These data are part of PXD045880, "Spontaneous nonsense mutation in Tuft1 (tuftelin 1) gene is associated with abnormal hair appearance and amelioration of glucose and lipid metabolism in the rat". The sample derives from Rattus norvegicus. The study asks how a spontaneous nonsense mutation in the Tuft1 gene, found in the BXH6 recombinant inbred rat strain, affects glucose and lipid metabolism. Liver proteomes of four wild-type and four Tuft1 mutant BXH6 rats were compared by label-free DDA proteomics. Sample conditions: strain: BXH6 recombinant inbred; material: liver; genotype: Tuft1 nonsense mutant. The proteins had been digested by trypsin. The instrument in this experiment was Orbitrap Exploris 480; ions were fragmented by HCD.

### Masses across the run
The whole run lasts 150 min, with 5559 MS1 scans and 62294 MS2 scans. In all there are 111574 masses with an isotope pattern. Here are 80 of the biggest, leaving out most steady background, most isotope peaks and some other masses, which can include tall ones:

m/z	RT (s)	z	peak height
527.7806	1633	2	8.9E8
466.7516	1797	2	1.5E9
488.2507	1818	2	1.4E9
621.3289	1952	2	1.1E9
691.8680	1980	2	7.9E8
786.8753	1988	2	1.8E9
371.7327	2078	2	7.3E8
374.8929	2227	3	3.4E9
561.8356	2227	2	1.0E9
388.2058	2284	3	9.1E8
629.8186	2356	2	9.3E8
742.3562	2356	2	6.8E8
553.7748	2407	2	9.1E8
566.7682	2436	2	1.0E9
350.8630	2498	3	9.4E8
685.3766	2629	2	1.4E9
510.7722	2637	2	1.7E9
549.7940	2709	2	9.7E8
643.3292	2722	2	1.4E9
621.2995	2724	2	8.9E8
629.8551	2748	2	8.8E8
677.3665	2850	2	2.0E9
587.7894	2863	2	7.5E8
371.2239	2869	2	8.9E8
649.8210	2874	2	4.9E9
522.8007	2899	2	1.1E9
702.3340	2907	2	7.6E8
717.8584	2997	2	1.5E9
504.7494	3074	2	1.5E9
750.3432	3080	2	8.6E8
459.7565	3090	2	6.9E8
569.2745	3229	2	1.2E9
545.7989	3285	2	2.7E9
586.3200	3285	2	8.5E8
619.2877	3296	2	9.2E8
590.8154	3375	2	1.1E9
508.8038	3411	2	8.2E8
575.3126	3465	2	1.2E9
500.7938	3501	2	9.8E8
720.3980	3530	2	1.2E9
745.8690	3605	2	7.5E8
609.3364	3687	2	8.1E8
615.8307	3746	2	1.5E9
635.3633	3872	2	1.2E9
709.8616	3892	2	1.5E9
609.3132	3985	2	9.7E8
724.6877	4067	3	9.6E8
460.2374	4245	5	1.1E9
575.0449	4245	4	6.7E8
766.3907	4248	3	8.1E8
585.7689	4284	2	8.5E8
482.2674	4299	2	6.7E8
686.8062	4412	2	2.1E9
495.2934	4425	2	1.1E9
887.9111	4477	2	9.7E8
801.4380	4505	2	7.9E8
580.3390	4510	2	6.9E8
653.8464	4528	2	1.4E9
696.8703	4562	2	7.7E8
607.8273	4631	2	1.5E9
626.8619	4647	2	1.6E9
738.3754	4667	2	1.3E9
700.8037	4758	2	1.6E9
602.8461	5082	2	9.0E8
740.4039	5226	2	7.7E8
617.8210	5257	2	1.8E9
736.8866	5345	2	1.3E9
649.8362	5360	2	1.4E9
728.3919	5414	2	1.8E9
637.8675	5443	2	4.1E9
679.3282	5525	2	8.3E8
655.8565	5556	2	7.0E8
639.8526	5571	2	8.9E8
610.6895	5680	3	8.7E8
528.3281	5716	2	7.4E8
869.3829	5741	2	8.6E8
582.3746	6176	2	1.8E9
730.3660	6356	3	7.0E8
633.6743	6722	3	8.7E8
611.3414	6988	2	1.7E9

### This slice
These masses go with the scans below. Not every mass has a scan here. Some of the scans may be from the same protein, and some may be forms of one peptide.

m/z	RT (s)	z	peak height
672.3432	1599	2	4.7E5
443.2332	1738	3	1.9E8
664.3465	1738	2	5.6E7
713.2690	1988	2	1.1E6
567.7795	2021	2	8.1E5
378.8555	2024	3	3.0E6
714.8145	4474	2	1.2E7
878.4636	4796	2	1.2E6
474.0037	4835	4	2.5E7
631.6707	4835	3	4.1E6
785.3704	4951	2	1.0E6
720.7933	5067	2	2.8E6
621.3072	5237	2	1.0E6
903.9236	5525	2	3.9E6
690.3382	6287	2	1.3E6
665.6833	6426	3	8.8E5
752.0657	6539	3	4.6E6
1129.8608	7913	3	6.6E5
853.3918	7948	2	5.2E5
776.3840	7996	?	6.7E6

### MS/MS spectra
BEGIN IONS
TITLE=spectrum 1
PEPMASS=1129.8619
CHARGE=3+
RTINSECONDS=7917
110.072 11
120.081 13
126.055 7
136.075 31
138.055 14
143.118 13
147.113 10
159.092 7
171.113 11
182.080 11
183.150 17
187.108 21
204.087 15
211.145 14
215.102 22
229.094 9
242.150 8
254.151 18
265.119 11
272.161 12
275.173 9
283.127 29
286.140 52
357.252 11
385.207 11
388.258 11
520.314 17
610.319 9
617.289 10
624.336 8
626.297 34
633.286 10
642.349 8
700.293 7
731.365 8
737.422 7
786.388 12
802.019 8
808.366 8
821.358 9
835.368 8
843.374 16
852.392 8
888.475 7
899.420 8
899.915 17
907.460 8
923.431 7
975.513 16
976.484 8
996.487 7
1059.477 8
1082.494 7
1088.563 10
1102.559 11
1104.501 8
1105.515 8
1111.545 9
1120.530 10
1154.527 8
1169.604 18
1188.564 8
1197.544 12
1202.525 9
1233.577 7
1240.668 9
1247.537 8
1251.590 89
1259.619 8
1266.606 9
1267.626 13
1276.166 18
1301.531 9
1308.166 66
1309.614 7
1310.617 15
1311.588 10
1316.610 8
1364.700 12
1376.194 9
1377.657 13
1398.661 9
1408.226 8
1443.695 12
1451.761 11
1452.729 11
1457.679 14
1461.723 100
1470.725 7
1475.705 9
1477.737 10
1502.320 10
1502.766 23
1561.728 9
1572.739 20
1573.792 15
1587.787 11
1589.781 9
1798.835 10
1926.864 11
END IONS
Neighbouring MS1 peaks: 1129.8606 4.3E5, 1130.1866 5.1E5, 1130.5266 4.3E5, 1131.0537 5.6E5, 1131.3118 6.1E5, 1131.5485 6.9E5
Fragment matches:
y1 +K 147.113
y9 1154.527
y10 +P 1251.590
y10^2+ 626.297
y12 +PL 1461.723
y12^2+ 731.365
y13 +Q 1589.781
b2 +DV 215.102
b3 +A 286.140
b4 +V 385.207
b9 1082.494
b11 +DL 1310.617
b14^2+ +M(+15.99)NN 843.374
b15 +I 1798.835
b15^2+ 899.915
b16 +Q 1926.864
y10-H2O 1233.577
y12-H2O 1443.695
y13-NH3 1572.739
y13-H2O^2+ 786.388
b6-H2O 617.289
a2 187.108
internal-VA-CO 143.118
internal-VA 171.113
internal-PL-CO 183.150
internal-PL 211.145
internal-NN 229.094
internal-IQ 242.150
internal-PGTWEE 700.293
immonium H 110.072
immonium F 120.081
immonium Y 136.075
immonium W 159.092
Matches:
1. DVAVSYYHFDLM(+15.99)NNIQPLPGTWEEYLEK (confidence 0.90)
Protein: Sulfotransferase 1B1 (Sult1b1, P52847)

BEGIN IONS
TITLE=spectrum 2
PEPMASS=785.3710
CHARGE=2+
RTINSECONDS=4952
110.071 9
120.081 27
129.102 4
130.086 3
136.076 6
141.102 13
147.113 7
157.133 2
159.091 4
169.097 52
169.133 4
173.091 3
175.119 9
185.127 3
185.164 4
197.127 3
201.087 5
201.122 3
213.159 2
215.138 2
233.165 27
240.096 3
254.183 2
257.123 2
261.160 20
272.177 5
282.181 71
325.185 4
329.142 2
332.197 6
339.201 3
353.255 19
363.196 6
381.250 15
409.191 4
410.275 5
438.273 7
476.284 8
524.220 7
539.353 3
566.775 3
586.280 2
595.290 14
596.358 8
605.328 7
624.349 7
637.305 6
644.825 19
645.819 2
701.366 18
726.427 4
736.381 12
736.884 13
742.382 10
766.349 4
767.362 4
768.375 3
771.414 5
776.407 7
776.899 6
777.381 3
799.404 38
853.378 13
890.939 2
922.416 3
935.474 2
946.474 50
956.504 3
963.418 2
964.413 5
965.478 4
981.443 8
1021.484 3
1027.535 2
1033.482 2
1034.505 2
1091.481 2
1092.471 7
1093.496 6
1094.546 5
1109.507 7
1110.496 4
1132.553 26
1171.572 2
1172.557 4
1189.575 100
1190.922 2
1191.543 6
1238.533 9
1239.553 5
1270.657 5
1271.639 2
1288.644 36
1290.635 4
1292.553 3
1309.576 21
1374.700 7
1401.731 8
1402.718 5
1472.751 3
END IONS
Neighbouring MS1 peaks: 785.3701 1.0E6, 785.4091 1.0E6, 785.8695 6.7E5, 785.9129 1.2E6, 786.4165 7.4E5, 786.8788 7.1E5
Fragment matches:
y1 +K 147.113
y3 +C(+45.99)L 409.191
y4 +D 524.220
y5 +I 637.305
y6 +E 766.349
y7 +S 853.378
y8 +Q 981.443
y10 +EQ 1238.533
y11 +A 1309.576
b2 +FL 261.160
b3 +A 332.197
y1-H2O 129.102
y1-NH3 130.086
y8-NH3 964.413
y9-H2O 1091.481
y9-NH3 1092.471
a2 233.165
immonium F 120.081
Matches:
1. FLAEQQSEIDC(+45.99)LK (confidence 0.99)
Protein: Nucleoprotein TPR (Tpr, F1MA98)

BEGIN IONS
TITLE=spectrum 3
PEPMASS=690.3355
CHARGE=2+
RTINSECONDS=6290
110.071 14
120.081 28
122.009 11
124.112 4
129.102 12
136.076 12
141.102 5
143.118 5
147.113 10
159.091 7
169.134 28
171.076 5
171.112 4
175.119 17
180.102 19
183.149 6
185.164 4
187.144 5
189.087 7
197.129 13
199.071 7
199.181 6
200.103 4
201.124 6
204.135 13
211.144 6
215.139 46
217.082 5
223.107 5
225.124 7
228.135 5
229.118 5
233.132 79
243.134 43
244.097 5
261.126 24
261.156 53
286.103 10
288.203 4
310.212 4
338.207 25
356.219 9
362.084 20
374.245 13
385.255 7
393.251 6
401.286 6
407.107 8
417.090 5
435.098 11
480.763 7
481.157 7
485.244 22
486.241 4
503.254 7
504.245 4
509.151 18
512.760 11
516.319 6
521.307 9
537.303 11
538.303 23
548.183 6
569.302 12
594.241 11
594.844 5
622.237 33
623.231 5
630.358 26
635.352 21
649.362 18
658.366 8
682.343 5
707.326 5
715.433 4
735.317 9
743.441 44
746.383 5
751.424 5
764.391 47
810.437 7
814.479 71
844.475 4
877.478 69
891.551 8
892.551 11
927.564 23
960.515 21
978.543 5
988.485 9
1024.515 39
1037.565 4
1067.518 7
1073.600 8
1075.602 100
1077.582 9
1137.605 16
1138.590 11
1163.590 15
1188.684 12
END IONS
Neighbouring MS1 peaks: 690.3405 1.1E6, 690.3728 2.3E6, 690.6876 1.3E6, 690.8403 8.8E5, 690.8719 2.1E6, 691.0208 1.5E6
Fragment matches:
y1 +R 175.119
y2 +L 288.203
y3 +L 401.286
y4 +D 516.319
y5 +N 630.358
y6 +L 743.441
y7 +A 814.479
y8 +L 927.564
y10 +SC(+45.99) 1163.590
b2 +ES 217.082
b2-H2O 199.071
b3-H2O 286.103
b4-H2O 435.098
b5-H2O 548.183
a2 189.087
Matches:
1. ESSC(+45.99)LALNDLLR (confidence 0.99)
Protein: Ecm29 proteasome adaptor and scaffold (Ecpas, A0A8I6A123)
Probably co-isolated: M(+15.99)IPC(+45.99)DFLIPVQTQHPIR [z=3] - b2 261.126, y3 385.255, y6 751.424, y8 978.543, y9 1075.602, y10 1188.684

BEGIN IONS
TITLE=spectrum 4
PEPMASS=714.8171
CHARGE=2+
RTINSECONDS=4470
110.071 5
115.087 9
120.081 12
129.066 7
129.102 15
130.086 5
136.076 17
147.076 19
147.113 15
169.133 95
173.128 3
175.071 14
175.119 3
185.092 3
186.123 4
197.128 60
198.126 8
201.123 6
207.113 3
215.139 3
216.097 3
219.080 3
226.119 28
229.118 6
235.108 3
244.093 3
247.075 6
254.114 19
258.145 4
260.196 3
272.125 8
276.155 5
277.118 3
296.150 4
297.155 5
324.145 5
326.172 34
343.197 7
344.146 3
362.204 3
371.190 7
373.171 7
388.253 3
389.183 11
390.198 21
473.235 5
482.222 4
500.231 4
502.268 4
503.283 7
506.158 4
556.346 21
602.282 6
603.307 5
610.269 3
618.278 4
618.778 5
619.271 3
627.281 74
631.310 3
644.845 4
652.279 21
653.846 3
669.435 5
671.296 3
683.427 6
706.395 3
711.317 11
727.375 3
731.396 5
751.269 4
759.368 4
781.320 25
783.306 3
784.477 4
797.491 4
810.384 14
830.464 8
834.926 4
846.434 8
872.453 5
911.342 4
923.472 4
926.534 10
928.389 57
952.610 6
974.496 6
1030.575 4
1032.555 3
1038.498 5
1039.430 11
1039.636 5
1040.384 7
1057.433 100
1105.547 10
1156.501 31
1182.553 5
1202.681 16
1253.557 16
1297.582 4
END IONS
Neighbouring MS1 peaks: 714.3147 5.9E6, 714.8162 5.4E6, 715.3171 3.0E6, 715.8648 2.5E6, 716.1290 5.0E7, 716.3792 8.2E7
Fragment matches:
y1 +K 147.113
y3 +NT 362.204
y5 +C(+45.99)V 610.269
y6 +T 711.317
y7 +V 810.384
y8 +I 923.472
y9 +D 1038.498
y11 +GS 1182.553
y12 +D 1297.582
b2 +MD 247.075
b5 +GSD 506.158
y1-H2O 129.102
y1-NH3 130.086
a2 219.080
Matches:
1. MDGSDIVTC(+45.99)VNTK (confidence 0.90)
Protein: Complement factor H (Cfh, Q91YB6)
Probably co-isolated: SSPVEFEC(+45.99)INEK [z=2] - b2 175.071, b3 272.125, y2 276.155, b4 371.190, y3 390.198, y4 503.283, y5 652.279, y6 781.320, y7 928.389, y8 1057.433, y9 1156.501, y10 1253.557

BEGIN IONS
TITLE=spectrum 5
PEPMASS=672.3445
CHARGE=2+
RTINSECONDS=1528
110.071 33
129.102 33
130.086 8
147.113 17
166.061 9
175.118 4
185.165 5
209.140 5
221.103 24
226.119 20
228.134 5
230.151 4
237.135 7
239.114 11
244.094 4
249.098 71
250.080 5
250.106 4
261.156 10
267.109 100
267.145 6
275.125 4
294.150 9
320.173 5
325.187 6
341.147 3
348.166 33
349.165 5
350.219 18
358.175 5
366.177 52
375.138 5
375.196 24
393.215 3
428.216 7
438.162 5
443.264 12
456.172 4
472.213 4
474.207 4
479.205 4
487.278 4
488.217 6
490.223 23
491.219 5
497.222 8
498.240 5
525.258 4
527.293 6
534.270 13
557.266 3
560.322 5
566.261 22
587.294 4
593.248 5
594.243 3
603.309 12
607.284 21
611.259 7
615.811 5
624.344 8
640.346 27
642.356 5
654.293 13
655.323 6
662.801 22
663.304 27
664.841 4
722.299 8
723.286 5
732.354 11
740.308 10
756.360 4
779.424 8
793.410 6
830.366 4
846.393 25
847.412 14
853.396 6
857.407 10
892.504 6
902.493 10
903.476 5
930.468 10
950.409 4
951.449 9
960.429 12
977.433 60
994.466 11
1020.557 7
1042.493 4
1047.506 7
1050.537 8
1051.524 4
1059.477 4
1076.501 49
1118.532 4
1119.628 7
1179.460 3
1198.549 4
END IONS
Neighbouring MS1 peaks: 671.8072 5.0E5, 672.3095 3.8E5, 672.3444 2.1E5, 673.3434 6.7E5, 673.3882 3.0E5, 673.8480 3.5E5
Fragment matches:
y1 +K 147.113
y2 +M(+15.99) 294.150
y3 +V 393.215
y6 +SFE 756.360
y7 +T 857.407
y8 +H 994.466
y9^2+ +H 566.261
b3 +IVH 350.219
b4 +H 487.278
b9 1050.537
y1-H2O 129.102
y1-NH3 130.086
y2-CH4SO 230.151
y7-CH4SO 793.410
y8-CH4SO 930.468
y8-NH3 977.433
y9-CH4SO^2+ 534.270
y9-H2O^2+ 557.266
y10-NH3^2+ 607.284
a2 185.165
precursor-CH4SO^2+ 640.346
immonium H 110.071
Matches:
1. IVHHTSFEVM(+15.99)K (confidence 0.99)
Protein: Sulfotransferase 1B1 (Sult1b1, P52847)

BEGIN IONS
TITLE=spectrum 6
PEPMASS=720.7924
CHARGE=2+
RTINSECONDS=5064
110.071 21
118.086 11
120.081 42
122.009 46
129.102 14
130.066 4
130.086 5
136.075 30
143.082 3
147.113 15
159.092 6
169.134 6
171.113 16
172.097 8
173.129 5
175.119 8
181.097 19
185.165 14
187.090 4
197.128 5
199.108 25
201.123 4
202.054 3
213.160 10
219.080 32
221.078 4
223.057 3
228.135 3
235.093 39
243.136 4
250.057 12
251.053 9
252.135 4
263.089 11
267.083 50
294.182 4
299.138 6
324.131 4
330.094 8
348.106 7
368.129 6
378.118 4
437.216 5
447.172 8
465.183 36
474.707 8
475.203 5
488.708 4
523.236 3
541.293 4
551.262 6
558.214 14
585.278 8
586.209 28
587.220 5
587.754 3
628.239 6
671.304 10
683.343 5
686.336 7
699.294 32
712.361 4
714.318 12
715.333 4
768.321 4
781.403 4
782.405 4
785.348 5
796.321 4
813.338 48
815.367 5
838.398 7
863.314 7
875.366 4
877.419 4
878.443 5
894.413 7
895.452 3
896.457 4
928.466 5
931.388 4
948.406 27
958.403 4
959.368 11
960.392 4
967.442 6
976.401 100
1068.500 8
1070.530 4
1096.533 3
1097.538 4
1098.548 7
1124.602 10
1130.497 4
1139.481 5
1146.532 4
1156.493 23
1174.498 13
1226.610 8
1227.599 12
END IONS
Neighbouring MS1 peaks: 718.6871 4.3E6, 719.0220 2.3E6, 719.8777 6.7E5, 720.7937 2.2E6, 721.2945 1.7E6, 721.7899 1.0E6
Fragment matches:
y1 +V 118.086
y2 +C(+45.99) 267.083
y3 +T 368.129
y4 +P 465.183
y5 +Y 628.239
b2 +C(+45.99)I 263.089
b5 +EGH 586.209
b6 +I 699.294
b7 +N 813.338
b8 +Y 976.401
b8^2+ 488.708
b10 +PT 1174.498
b10^2+ 587.754
y4-H2O 447.172
b8-NH3 959.368
b10-H2O 1156.493
a1 122.009
a2 235.093
a5 558.214
a6 671.304
a7 785.348
a8 948.406
internal-PT-CO 171.113
internal-PT-H2O 181.097
internal-PT 199.108
internal-TC(+45.99)-CO 223.057
internal-IN 228.135
internal-TC(+45.99) 251.053
internal-EGH 324.131
internal-PTC(+45.99)-H2O 330.094
internal-PTC(+45.99) 348.106
internal-IEGH 437.216
immonium H 110.071
immonium Y 136.075
Matches:
1. C(+45.99)IEGHINYPTC(+45.99)V (confidence 0.99)
Protein: Complement factor H (Cfh, Q91YB6)

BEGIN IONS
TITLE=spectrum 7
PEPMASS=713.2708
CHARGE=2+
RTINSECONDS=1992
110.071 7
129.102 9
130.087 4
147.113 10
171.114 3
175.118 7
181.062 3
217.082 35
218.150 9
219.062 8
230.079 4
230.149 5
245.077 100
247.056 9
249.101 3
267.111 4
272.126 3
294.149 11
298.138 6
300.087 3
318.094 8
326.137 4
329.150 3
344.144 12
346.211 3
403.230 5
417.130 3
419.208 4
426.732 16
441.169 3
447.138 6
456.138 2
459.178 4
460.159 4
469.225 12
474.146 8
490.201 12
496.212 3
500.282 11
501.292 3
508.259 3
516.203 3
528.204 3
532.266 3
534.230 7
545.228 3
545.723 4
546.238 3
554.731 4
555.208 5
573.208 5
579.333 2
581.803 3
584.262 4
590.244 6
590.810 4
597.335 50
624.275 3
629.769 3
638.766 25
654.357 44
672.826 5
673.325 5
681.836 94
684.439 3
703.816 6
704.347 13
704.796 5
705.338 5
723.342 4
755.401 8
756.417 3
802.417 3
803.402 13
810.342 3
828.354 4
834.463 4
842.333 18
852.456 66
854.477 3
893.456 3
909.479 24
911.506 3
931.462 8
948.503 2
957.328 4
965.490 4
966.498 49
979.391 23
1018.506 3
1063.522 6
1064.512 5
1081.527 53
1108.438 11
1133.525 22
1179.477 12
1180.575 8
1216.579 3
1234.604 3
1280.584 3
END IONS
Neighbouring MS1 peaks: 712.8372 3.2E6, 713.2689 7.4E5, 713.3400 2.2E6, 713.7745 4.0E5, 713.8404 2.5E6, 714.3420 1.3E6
Fragment matches:
y1 +R 175.118
y3 +MY 469.225
y6 +EED 842.333
y7 +H 979.391
y7^2+ 490.201
y8 +E 1108.438
y8^2+ 554.731
y9 +A 1179.477
y9^2+ 590.244
y10^2+ +P 638.766
b2 +C(+45.99)P 247.056
b3 +A 318.094
b4 +E 447.138
y8-H2O^2+ 545.723
y10-H2O^2+ 629.769
b3-H2O 300.087
a2 219.062
immonium H 110.071
Matches:
1. C(+45.99)PAEHEEDMYR (confidence 0.99)
Protein: ubiquitinyl hydrolase 1 (Otulin, B0BMY6)
Probably co-isolated: DEVDGGPTGPPGGAAK [z=2] - y1 147.113, y2 218.150, b2 245.077, b3 344.144, y4 346.211, y5 403.230, y6 500.282, y7 597.335, y8 654.357, y9 755.401, y10 852.456, y11 909.479, y12 966.498, y13 1081.527

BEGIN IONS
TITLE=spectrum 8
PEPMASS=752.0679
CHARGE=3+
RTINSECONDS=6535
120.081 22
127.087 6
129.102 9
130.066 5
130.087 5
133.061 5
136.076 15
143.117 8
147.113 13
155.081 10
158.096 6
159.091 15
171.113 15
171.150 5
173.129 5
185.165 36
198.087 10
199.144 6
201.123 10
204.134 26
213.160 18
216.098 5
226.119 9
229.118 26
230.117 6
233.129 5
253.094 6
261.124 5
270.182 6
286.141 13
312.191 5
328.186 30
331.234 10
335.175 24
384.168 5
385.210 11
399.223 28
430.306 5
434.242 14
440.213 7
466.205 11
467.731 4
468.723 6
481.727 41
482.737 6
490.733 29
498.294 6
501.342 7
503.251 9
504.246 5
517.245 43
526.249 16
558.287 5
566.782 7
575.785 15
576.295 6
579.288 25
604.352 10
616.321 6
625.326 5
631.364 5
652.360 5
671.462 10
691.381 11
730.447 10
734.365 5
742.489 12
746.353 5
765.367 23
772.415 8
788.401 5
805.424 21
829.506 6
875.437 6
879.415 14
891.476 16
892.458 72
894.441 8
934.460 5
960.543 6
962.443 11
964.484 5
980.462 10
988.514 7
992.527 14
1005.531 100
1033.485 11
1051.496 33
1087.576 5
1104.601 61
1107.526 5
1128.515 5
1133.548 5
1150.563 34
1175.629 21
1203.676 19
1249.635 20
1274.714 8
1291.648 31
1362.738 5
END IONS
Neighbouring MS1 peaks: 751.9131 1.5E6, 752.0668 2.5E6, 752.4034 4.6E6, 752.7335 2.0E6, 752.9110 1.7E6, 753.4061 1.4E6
Fragment matches:
y1 +K 147.113
y2 +G 204.134
y3 +M 335.175
y4 +V 434.242
y6 +GL 604.352
y7 +S 691.381
y8 +N 805.424
y9 +S 892.458
y10 +I 1005.531
y11 +V 1104.601
y12 +V 1203.676
y13 +A 1274.714
b2 +DH 253.094
b5 +GGV 466.205
b6 +L 579.288
b7 +W 765.367
b8 +N 879.415
b8^2+ 440.213
b9 +T 980.462
b9^2+ 490.733
b10 +A 1051.496
b10^2+ 526.249
b11 +V 1150.563
b11^2+ 575.785
b12 +V 1249.635
b12^2+ 625.326
y1-H2O 129.102
y1-NH3 130.087
y8-NH3 788.401
y9-NH3 875.437
y10-NH3 988.514
y11-NH3 1087.576
y20-H2O^2+ 992.527
b9-H2O 962.443
b9-H2O^2+ 481.727
b10-H2O 1033.485
b10-H2O^2+ 517.245
b11-NH3 1133.548
b11-H2O^2+ 566.782
b12-H2O^2+ 616.321
internal-AV-CO 143.117
internal-AV 171.113
internal-VV-CO 171.150
internal-IS-CO 173.129
internal-VL-CO 185.165
internal-NT-H2O 198.087
internal-VV 199.144
internal-IS 201.123
internal-VL 213.160
internal-NT 216.098
internal-GVL 270.182
immonium W 159.091
Matches:
1. DHGGVLWNTAVVISNSGLVMGK (confidence 0.90)
Protein: Beta-ureidopropionase (Upb1, Q03248)
Probably co-isolated: IDVAVNC(+45.99)AGIAVAIK [z=2] - b2 229.118, b3 328.186, y3 331.234, b4 399.223, y4 430.306, b5 498.294, y5 501.342, y9 891.476, y12 1175.629

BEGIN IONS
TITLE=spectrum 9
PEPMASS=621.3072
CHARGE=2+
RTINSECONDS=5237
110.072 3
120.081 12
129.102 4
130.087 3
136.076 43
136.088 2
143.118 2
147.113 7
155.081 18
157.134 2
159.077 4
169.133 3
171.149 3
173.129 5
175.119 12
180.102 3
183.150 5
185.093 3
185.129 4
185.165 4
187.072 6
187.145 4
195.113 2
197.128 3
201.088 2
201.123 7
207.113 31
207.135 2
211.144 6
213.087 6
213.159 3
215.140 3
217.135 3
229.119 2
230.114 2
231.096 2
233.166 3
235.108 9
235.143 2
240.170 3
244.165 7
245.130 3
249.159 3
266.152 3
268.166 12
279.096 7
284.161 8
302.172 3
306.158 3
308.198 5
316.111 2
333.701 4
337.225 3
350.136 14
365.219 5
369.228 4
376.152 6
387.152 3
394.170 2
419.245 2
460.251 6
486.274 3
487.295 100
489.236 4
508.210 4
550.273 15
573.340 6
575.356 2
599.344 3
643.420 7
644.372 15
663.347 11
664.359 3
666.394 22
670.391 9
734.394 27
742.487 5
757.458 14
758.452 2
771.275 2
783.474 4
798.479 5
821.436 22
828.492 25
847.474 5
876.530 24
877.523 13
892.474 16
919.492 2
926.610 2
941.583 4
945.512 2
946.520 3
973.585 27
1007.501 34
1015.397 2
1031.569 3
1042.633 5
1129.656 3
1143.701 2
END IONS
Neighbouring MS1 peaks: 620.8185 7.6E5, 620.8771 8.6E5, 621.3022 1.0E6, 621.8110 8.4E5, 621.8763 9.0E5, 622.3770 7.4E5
Fragment matches:
y1 +R 175.119
y2 +M 306.158
y3 +L 419.245
y4 +M 550.273
y6 +LA 734.394
y7 +S 821.436
y8 +A 892.474
y9 +D 1007.501
b2 +AY 235.108
b3 +D 350.136
b5 +AS 508.210
a2 207.113
immonium Y 136.076
Matches:
1. AYDASLAMLMR (confidence 0.99)
Protein: Translation initiation factor eIF2B subunit gamma (Eif2b3, P70541)
Probably co-isolated: LSTIALALGVER [z=2] - b2 201.123, b3 302.172, y4 460.251, y6 644.372, y7 757.458, y8 828.492, y9 941.583, y11 1129.656

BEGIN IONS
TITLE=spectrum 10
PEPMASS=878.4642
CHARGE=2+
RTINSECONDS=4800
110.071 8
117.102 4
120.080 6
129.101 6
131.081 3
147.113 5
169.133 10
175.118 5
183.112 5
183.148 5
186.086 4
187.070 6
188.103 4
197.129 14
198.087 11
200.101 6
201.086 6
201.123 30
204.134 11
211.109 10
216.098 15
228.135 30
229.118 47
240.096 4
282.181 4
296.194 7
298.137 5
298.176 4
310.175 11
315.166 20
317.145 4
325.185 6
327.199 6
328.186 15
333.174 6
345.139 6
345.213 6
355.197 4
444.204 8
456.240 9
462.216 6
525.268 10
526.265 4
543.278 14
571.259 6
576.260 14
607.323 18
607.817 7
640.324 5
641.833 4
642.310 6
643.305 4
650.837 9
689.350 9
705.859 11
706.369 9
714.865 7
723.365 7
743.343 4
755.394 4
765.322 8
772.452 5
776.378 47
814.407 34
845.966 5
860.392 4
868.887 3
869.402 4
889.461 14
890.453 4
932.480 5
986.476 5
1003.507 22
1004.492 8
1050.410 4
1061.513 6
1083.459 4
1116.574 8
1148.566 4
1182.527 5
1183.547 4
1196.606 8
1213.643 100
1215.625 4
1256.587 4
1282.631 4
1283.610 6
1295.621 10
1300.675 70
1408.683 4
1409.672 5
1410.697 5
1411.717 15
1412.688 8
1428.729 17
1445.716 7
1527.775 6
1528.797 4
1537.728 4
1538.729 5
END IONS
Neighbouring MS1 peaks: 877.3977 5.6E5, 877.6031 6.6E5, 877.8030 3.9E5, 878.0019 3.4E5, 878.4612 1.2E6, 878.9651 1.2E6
Fragment matches:
y1 +K 147.113
y2 +G 204.134
y3 +E 333.174
y4 +E 462.216
y5 +N 576.260
y6 +L 689.350
y7 +S 776.378
y8 +I 889.461
y9 +N 1003.507
y10 +L 1116.574
y11 +P 1213.643
y11^2+ 607.323
y12 +S 1300.675
y12^2+ 650.837
y13 +Q 1428.729
y13^2+ 714.865
y14 +V 1527.775
b2 +EV 229.118
b3 +V 328.186
b4 +Q 456.240
b5 +S 543.278
b6 +P 640.324
y1-H2O 129.101
y3-H2O 315.166
y4-H2O 444.204
y9-NH3 986.476
y11-NH3 1196.606
y12-H2O^2+ 641.833
y13-H2O 1410.697
y13-NH3 1411.717
y13-H2O^2+ 705.859
y13-NH3^2+ 706.369
y14-H2O^2+ 755.394
b2-H2O 211.109
b3-H2O 310.175
b5-H2O 525.268
a2 201.123
internal-EG 187.070
internal-QS-CO 188.103
internal-QS-H2O 198.087
internal-QS 216.098
internal-VQ 228.135
internal-SPL 298.176
internal-PLN 325.185
internal-VVQ 327.199
Matches:
1. EVVQSPLNISLNEEGK (confidence 0.99)
Protein: Nucleoprotein TPR (Tpr, F1MA98)

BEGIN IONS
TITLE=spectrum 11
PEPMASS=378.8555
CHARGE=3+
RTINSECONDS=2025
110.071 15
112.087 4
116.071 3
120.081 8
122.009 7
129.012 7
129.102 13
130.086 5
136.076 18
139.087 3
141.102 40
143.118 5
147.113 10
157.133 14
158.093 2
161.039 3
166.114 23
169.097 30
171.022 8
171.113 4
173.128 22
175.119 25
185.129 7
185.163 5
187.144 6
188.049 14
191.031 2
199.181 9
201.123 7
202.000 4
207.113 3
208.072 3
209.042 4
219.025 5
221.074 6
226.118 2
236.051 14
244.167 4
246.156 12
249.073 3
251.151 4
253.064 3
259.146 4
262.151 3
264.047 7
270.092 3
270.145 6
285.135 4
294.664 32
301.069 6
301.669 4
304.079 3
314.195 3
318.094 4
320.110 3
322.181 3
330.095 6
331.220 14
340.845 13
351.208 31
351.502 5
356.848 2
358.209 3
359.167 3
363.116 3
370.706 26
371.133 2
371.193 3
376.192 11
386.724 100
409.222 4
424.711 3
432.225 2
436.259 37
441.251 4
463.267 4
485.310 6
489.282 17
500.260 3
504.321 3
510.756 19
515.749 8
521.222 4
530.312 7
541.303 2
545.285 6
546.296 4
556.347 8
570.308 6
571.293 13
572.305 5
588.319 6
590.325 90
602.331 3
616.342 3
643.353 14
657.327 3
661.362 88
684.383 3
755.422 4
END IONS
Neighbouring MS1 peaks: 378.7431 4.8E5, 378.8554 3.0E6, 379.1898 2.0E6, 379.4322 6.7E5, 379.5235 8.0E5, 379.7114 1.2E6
Fragment matches:
y1 +R 175.119
y2 +R 331.220
y2^2+ 166.114
y4^2+ +AD 259.146
y5 +A 588.319
y5^2+ 294.664
y6^2+ +I 351.208
y7^2+ +A 386.724
y8^2+ +V 436.259
y9^2+ +C(+45.99) 510.756
b2 +NC(+45.99) 264.047
b3 +V 363.116
y1-NH3 158.093
y2-NH3 314.195
y4-NH3 500.260
y5-H2O 570.308
y5-NH3 571.293
y6-NH3 684.383
y7-NH3 755.422
a2 236.051
internal-C(+45.99)VA 320.110
internal-IAAD 371.193
immonium R-NH3 112.087
Matches:
1. NC(+45.99)VAIAADRR (confidence 0.99)
Protein: Proteasome subunit beta type-3 (Psmb3, P40112)

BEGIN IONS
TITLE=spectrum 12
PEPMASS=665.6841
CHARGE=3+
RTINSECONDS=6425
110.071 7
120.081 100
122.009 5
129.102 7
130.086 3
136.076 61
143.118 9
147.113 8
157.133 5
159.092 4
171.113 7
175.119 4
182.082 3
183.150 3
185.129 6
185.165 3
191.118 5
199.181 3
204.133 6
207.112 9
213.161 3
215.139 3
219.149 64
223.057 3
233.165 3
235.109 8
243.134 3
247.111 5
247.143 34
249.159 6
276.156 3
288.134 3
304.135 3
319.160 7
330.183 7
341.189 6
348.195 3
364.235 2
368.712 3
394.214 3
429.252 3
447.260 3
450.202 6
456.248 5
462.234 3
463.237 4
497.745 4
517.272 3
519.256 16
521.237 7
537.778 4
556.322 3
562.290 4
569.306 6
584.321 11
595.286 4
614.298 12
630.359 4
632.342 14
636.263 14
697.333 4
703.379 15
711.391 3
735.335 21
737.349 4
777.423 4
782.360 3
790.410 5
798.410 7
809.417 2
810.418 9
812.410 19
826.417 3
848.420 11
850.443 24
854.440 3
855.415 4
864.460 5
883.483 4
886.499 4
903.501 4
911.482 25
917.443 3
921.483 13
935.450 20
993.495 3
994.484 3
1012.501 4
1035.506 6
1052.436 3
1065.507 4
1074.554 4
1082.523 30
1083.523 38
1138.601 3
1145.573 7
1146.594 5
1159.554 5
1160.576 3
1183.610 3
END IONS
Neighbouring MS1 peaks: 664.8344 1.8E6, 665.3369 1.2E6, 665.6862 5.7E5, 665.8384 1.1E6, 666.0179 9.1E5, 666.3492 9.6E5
Fragment matches:
y1 +K 147.113
y2 +E 276.156
y3 +W 462.234
y4 +G 519.256
y5 +L 632.342
y6 +A 703.379
y7 +F 850.443
y8 +A 921.483
y10 +VY 1183.610
b3 +IIH 364.235
b5 +GY 584.321
b6^2+ +P 341.189
b7 +M 812.410
b8 +V 911.482
b8^2+ 456.248
b9 +Y 1074.554
b9^2+ 537.778
b10 +A 1145.573
y1-H2O 129.102
y1-NH3 130.086
a2 199.181
a5 556.322
a8 883.483
internal-LG-CO 143.118
internal-AL-CO 157.133
internal-LG 171.113
internal-AL 185.129
internal-YA-CO 207.112
internal-YA 235.109
immonium H 110.071
immonium F 120.081
immonium Y 136.076
immonium W 159.092
Matches:
1. IIHGYPMVYAFALGWEK (confidence 0.99)
Protein: Sulfotransferase 1B1 (Sult1b1, P52847)

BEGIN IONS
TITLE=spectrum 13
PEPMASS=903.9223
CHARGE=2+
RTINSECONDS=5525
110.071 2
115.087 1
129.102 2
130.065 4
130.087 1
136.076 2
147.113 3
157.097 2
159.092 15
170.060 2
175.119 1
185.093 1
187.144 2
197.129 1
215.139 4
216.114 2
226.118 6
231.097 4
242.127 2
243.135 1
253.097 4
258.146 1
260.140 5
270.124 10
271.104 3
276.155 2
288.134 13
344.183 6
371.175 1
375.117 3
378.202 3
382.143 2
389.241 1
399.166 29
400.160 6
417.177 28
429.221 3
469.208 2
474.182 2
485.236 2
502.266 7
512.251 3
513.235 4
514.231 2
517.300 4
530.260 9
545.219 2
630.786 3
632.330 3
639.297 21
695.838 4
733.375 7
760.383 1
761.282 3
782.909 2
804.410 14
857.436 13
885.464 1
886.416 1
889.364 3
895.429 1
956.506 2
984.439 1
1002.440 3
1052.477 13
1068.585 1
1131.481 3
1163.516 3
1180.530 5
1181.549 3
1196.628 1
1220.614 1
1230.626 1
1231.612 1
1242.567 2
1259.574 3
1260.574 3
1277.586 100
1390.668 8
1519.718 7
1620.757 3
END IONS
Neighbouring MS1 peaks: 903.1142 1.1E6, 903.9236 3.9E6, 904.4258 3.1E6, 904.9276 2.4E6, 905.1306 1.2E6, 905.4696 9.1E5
Fragment matches:
y1 +K 147.113
y2 +E 276.155
y3 +L 389.241
y4 +Q 517.300
y5 +D 632.330
y6 +T 733.375
y7 +A 804.410
y9 +C(+45.99)V 1052.477
y10 +Q 1180.530
y11 +P 1277.586
y11^2+ 639.297
y12 +L 1390.668
y12^2+ 695.838
y13 +E 1519.718
y14 +T 1620.757
b2 +WT 288.134
b3 +E 417.177
b4 +L 530.260
y1-H2O 129.102
y1-NH3 130.087
y2-H2O 258.146
y8-H2O 885.464
y10-NH3 1163.516
y11-H2O 1259.574
y11-NH3^2+ 630.786
b2-H2O 270.124
b3-H2O 399.166
b4-H2O 512.251
a2 260.140
a4 502.266
internal-EL-CO 215.139
internal-PQ 226.118
internal-TE 231.097
internal-EL 243.135
internal-TEL 344.183
internal-PQC(+45.99) 375.117
internal-PQC(+45.99)V 474.182
internal-PQC(+45.99)VA 545.219
immonium W 159.092
y11-H2O iso1 1260.574
Matches:
1. WTELPQC(+45.99)VATDQLEK (confidence 0.99)
Protein: Complement factor H (Cfh, Q91YB6)

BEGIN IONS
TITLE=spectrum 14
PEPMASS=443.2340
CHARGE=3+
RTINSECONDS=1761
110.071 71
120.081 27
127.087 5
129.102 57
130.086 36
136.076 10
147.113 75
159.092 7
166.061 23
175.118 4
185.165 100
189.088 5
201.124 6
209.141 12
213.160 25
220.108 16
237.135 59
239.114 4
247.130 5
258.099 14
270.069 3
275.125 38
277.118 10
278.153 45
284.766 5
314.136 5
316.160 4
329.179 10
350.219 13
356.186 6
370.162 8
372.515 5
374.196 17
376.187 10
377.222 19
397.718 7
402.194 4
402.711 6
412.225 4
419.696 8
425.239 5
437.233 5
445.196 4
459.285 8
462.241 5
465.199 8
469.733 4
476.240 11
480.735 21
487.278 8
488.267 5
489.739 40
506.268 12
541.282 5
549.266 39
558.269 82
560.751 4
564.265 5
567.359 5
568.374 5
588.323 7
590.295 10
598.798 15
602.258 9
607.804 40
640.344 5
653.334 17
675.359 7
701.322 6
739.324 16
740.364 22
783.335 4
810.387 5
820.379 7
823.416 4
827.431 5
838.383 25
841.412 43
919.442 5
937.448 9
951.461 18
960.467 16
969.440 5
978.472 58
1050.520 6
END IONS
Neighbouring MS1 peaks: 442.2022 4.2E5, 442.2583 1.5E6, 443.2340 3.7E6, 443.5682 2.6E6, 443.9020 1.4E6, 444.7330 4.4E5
Against scan 5, this peptide measures about 15.99 Da lighter. Recurring here: that scan's b3, b4 and y1. Shifted by that mass: that scan's y2 to 278.153, y3 to 377.222, y6 to 740.364, y7 to 841.412, y8 to 978.472.
Fragment matches:
y1 +K 147.113
y2 +M 278.153
y3 +V 377.222
y4 +E 506.268
y5 +F 653.334
y6 +S 740.364
y7 +T 841.412
y8 +H 978.472
y8^2+ 489.739
y9^2+ +H 558.269
y9^3+ 372.515
y10^2+ +V 607.804
b2 +IV 213.160
b3 +H 350.219
b4 +H 487.278
b5 +T 588.323
b6 +S 675.359
b8 +FE 951.461
b8^2+ 476.240
y1-H2O 129.102
y1-NH3 130.086
y8-H2O 960.467
y8-H2O^2+ 480.735
y9-H2O^2+ 549.266
y10-H2O^2+ 598.798
b6-H2O^2+ 329.179
b7-H2O^2+ 402.711
a2 185.165
a4 459.285
precursor-H2O^3+ 437.233
internal-TS 189.088
internal-VH-CO 209.141
internal-VH 237.135
internal-HT 239.114
internal-HH-CO 247.130
internal-HH 275.125
internal-FE 277.118
internal-VHH 374.196
internal-FEV 376.187
internal-TSFE 465.199
immonium H 110.071
immonium F 120.081
Matches:
1. IVHHTSFEVMK (confidence 0.99)
Protein: Sulfotransferase 1B1 (Sult1b1, P52847)

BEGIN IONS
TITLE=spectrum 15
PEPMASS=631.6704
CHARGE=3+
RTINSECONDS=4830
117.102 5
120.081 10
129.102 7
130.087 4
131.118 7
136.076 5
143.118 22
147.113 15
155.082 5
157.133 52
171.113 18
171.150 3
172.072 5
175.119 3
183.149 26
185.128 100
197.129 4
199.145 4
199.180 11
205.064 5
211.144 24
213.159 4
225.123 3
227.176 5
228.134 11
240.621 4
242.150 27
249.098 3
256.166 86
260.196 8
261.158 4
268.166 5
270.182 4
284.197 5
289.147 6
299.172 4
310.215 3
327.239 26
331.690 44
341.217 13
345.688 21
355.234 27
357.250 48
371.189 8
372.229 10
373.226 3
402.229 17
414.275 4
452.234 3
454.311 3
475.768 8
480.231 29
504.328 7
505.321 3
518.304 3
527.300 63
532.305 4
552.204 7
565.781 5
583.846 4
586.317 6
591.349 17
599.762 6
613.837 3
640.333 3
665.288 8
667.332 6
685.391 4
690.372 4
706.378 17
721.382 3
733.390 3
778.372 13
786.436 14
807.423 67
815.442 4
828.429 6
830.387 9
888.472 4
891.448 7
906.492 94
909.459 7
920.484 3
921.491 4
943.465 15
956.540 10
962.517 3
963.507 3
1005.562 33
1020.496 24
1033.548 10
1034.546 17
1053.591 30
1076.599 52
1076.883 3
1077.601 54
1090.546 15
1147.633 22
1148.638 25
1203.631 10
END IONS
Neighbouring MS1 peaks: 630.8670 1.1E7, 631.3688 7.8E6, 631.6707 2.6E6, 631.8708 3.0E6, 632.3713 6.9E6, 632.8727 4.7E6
Fragment matches:
y1 +K 147.113
y2 +L 260.196
y5 +YED 667.332
y6 +Y 830.387
y7 +L 943.465
y8 +F 1090.546
y9 +L 1203.631
b4 480.231
b4^2+ 240.621
b5^2+ +P 289.147
b6 +I 690.372
b6^2+ 345.688
b7^2+ +L 402.229
b8^2+ +F 475.768
b9^2+ +L 532.305
b10^2+ +Y 613.837
y1-H2O 129.102
y1-NH3 130.087
b7-NH3 786.436
a4 452.234
immonium F 120.081
immonium Y 136.076
Matches:
1. REGHPILFLYYEDLK (confidence 0.90)
Protein: Sulfotransferase 1B1 (Sult1b1, P52847)
Probably co-isolated: IAAVVTDSFPLK [z=2] - b2 185.128, b3 256.166, b4 355.234, y3 357.250, y5 591.349, y6 706.378, y7 807.423, y8 906.492, y9 1005.562, y10 1076.599, y11 1147.633

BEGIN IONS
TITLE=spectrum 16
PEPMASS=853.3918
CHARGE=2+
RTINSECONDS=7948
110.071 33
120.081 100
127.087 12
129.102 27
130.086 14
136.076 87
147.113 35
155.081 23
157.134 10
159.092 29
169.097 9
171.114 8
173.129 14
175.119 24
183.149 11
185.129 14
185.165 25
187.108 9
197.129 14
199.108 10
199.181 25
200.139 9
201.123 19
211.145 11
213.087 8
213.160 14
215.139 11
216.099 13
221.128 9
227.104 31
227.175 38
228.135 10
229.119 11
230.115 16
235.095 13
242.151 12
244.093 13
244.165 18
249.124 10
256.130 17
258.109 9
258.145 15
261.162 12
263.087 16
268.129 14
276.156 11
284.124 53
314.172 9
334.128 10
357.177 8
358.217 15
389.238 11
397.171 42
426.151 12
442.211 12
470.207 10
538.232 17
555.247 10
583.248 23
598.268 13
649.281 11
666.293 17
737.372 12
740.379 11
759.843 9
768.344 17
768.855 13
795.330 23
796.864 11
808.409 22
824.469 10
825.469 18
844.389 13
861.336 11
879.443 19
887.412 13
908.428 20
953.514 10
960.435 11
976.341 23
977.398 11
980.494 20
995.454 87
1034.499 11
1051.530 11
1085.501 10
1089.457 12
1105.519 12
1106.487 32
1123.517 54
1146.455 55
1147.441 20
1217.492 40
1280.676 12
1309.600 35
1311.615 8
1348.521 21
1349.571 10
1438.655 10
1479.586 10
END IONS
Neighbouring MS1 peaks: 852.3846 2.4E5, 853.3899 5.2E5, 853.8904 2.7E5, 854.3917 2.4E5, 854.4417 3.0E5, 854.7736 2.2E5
Fragment matches:
y1 +K 147.113
y2 +E 276.156
y3 +L 389.238
y4 +C(+45.99) 538.232
y5 +Q 666.293
y6 +E 795.330
y7 +L 908.428
y8 +S 995.454
y9 +Q 1123.517
y10 +W 1309.600
y11 +E 1438.655
y12^2+ +P 768.344
y13^2+ +G 796.864
b3 +(+42.01)-AGP 268.129
b4 +E 397.171
b5 +W 583.248
y1-H2O 129.102
y1-NH3 130.086
y2-H2O 258.145
y9-H2O 1105.519
y9-NH3 1106.487
y12-NH3^2+ 759.843
precursor-H2O^2+ 844.389
internal-GPE 284.124
internal-GPEW 470.207
immonium W 159.092
Matches:
1. (+42.01)-AGPEWQSLEQC(+45.99)LEK (confidence 0.90)
Protein: Beta-ureidopropionase (Upb1, Q03248)

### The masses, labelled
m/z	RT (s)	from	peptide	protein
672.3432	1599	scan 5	IVHHTSFEVM(+15.99)K	Sult1b1
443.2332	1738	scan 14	IVHHTSFEVMK	Sult1b1
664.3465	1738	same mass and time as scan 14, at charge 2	IVHHTSFEVMK	Sult1b1
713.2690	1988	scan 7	C(+45.99)PAEHEEDMYR	Otulin
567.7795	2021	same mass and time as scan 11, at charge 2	NC(+45.99)VAIAADRR	Psmb3
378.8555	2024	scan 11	NC(+45.99)VAIAADRR	Psmb3
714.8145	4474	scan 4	MDGSDIVTC(+45.99)VNTK	Cfh
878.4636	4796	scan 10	EVVQSPLNISLNEEGK	Tpr
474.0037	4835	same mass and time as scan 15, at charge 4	REGHPILFLYYEDLK	Sult1b1
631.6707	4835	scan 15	REGHPILFLYYEDLK	Sult1b1
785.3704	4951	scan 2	FLAEQQSEIDC(+45.99)LK	Tpr
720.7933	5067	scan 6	C(+45.99)IEGHINYPTC(+45.99)V	Cfh
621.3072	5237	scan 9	AYDASLAMLMR	Eif2b3
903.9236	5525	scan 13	WTELPQC(+45.99)VATDQLEK	Cfh
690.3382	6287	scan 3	ESSC(+45.99)LALNDLLR	Ecpas
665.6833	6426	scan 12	IIHGYPMVYAFALGWEK	Sult1b1
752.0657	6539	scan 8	DHGGVLWNTAVVISNSGLVMGK	Upb1
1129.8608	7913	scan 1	DVAVSYYHFDLM(+15.99)NNIQPLPGTWEEYLEK	Sult1b1
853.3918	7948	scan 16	(+42.01)-AGPEWQSLEQC(+45.99)LEK	Upb1
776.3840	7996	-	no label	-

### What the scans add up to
- Scans 1, 5, 12, 14 and 15: 4 peptides of Sulfotransferase 1B1 (Sult1b1, P52847). These scans cover residues 14-30, 135-162, 184-198 and 224-234 of its 299 residues.
- Scans 2 and 10: 2 peptides of Nucleoprotein TPR (Tpr, F1MA98). These scans cover residues 28-40 and 1176-1191 of its 2360 residues.
- Scans 4, 6 and 13: 3 peptides of Complement factor H (Cfh, Q91YB6). These scans cover residues 737-751, 1030-1042 and 1225-1236 of its 1236 residues.
- Scans 8 and 16: 2 peptides of Beta-ureidopropionase (Upb1, Q03248). These scans cover residues 2-15 and 172-193 of its 393 residues.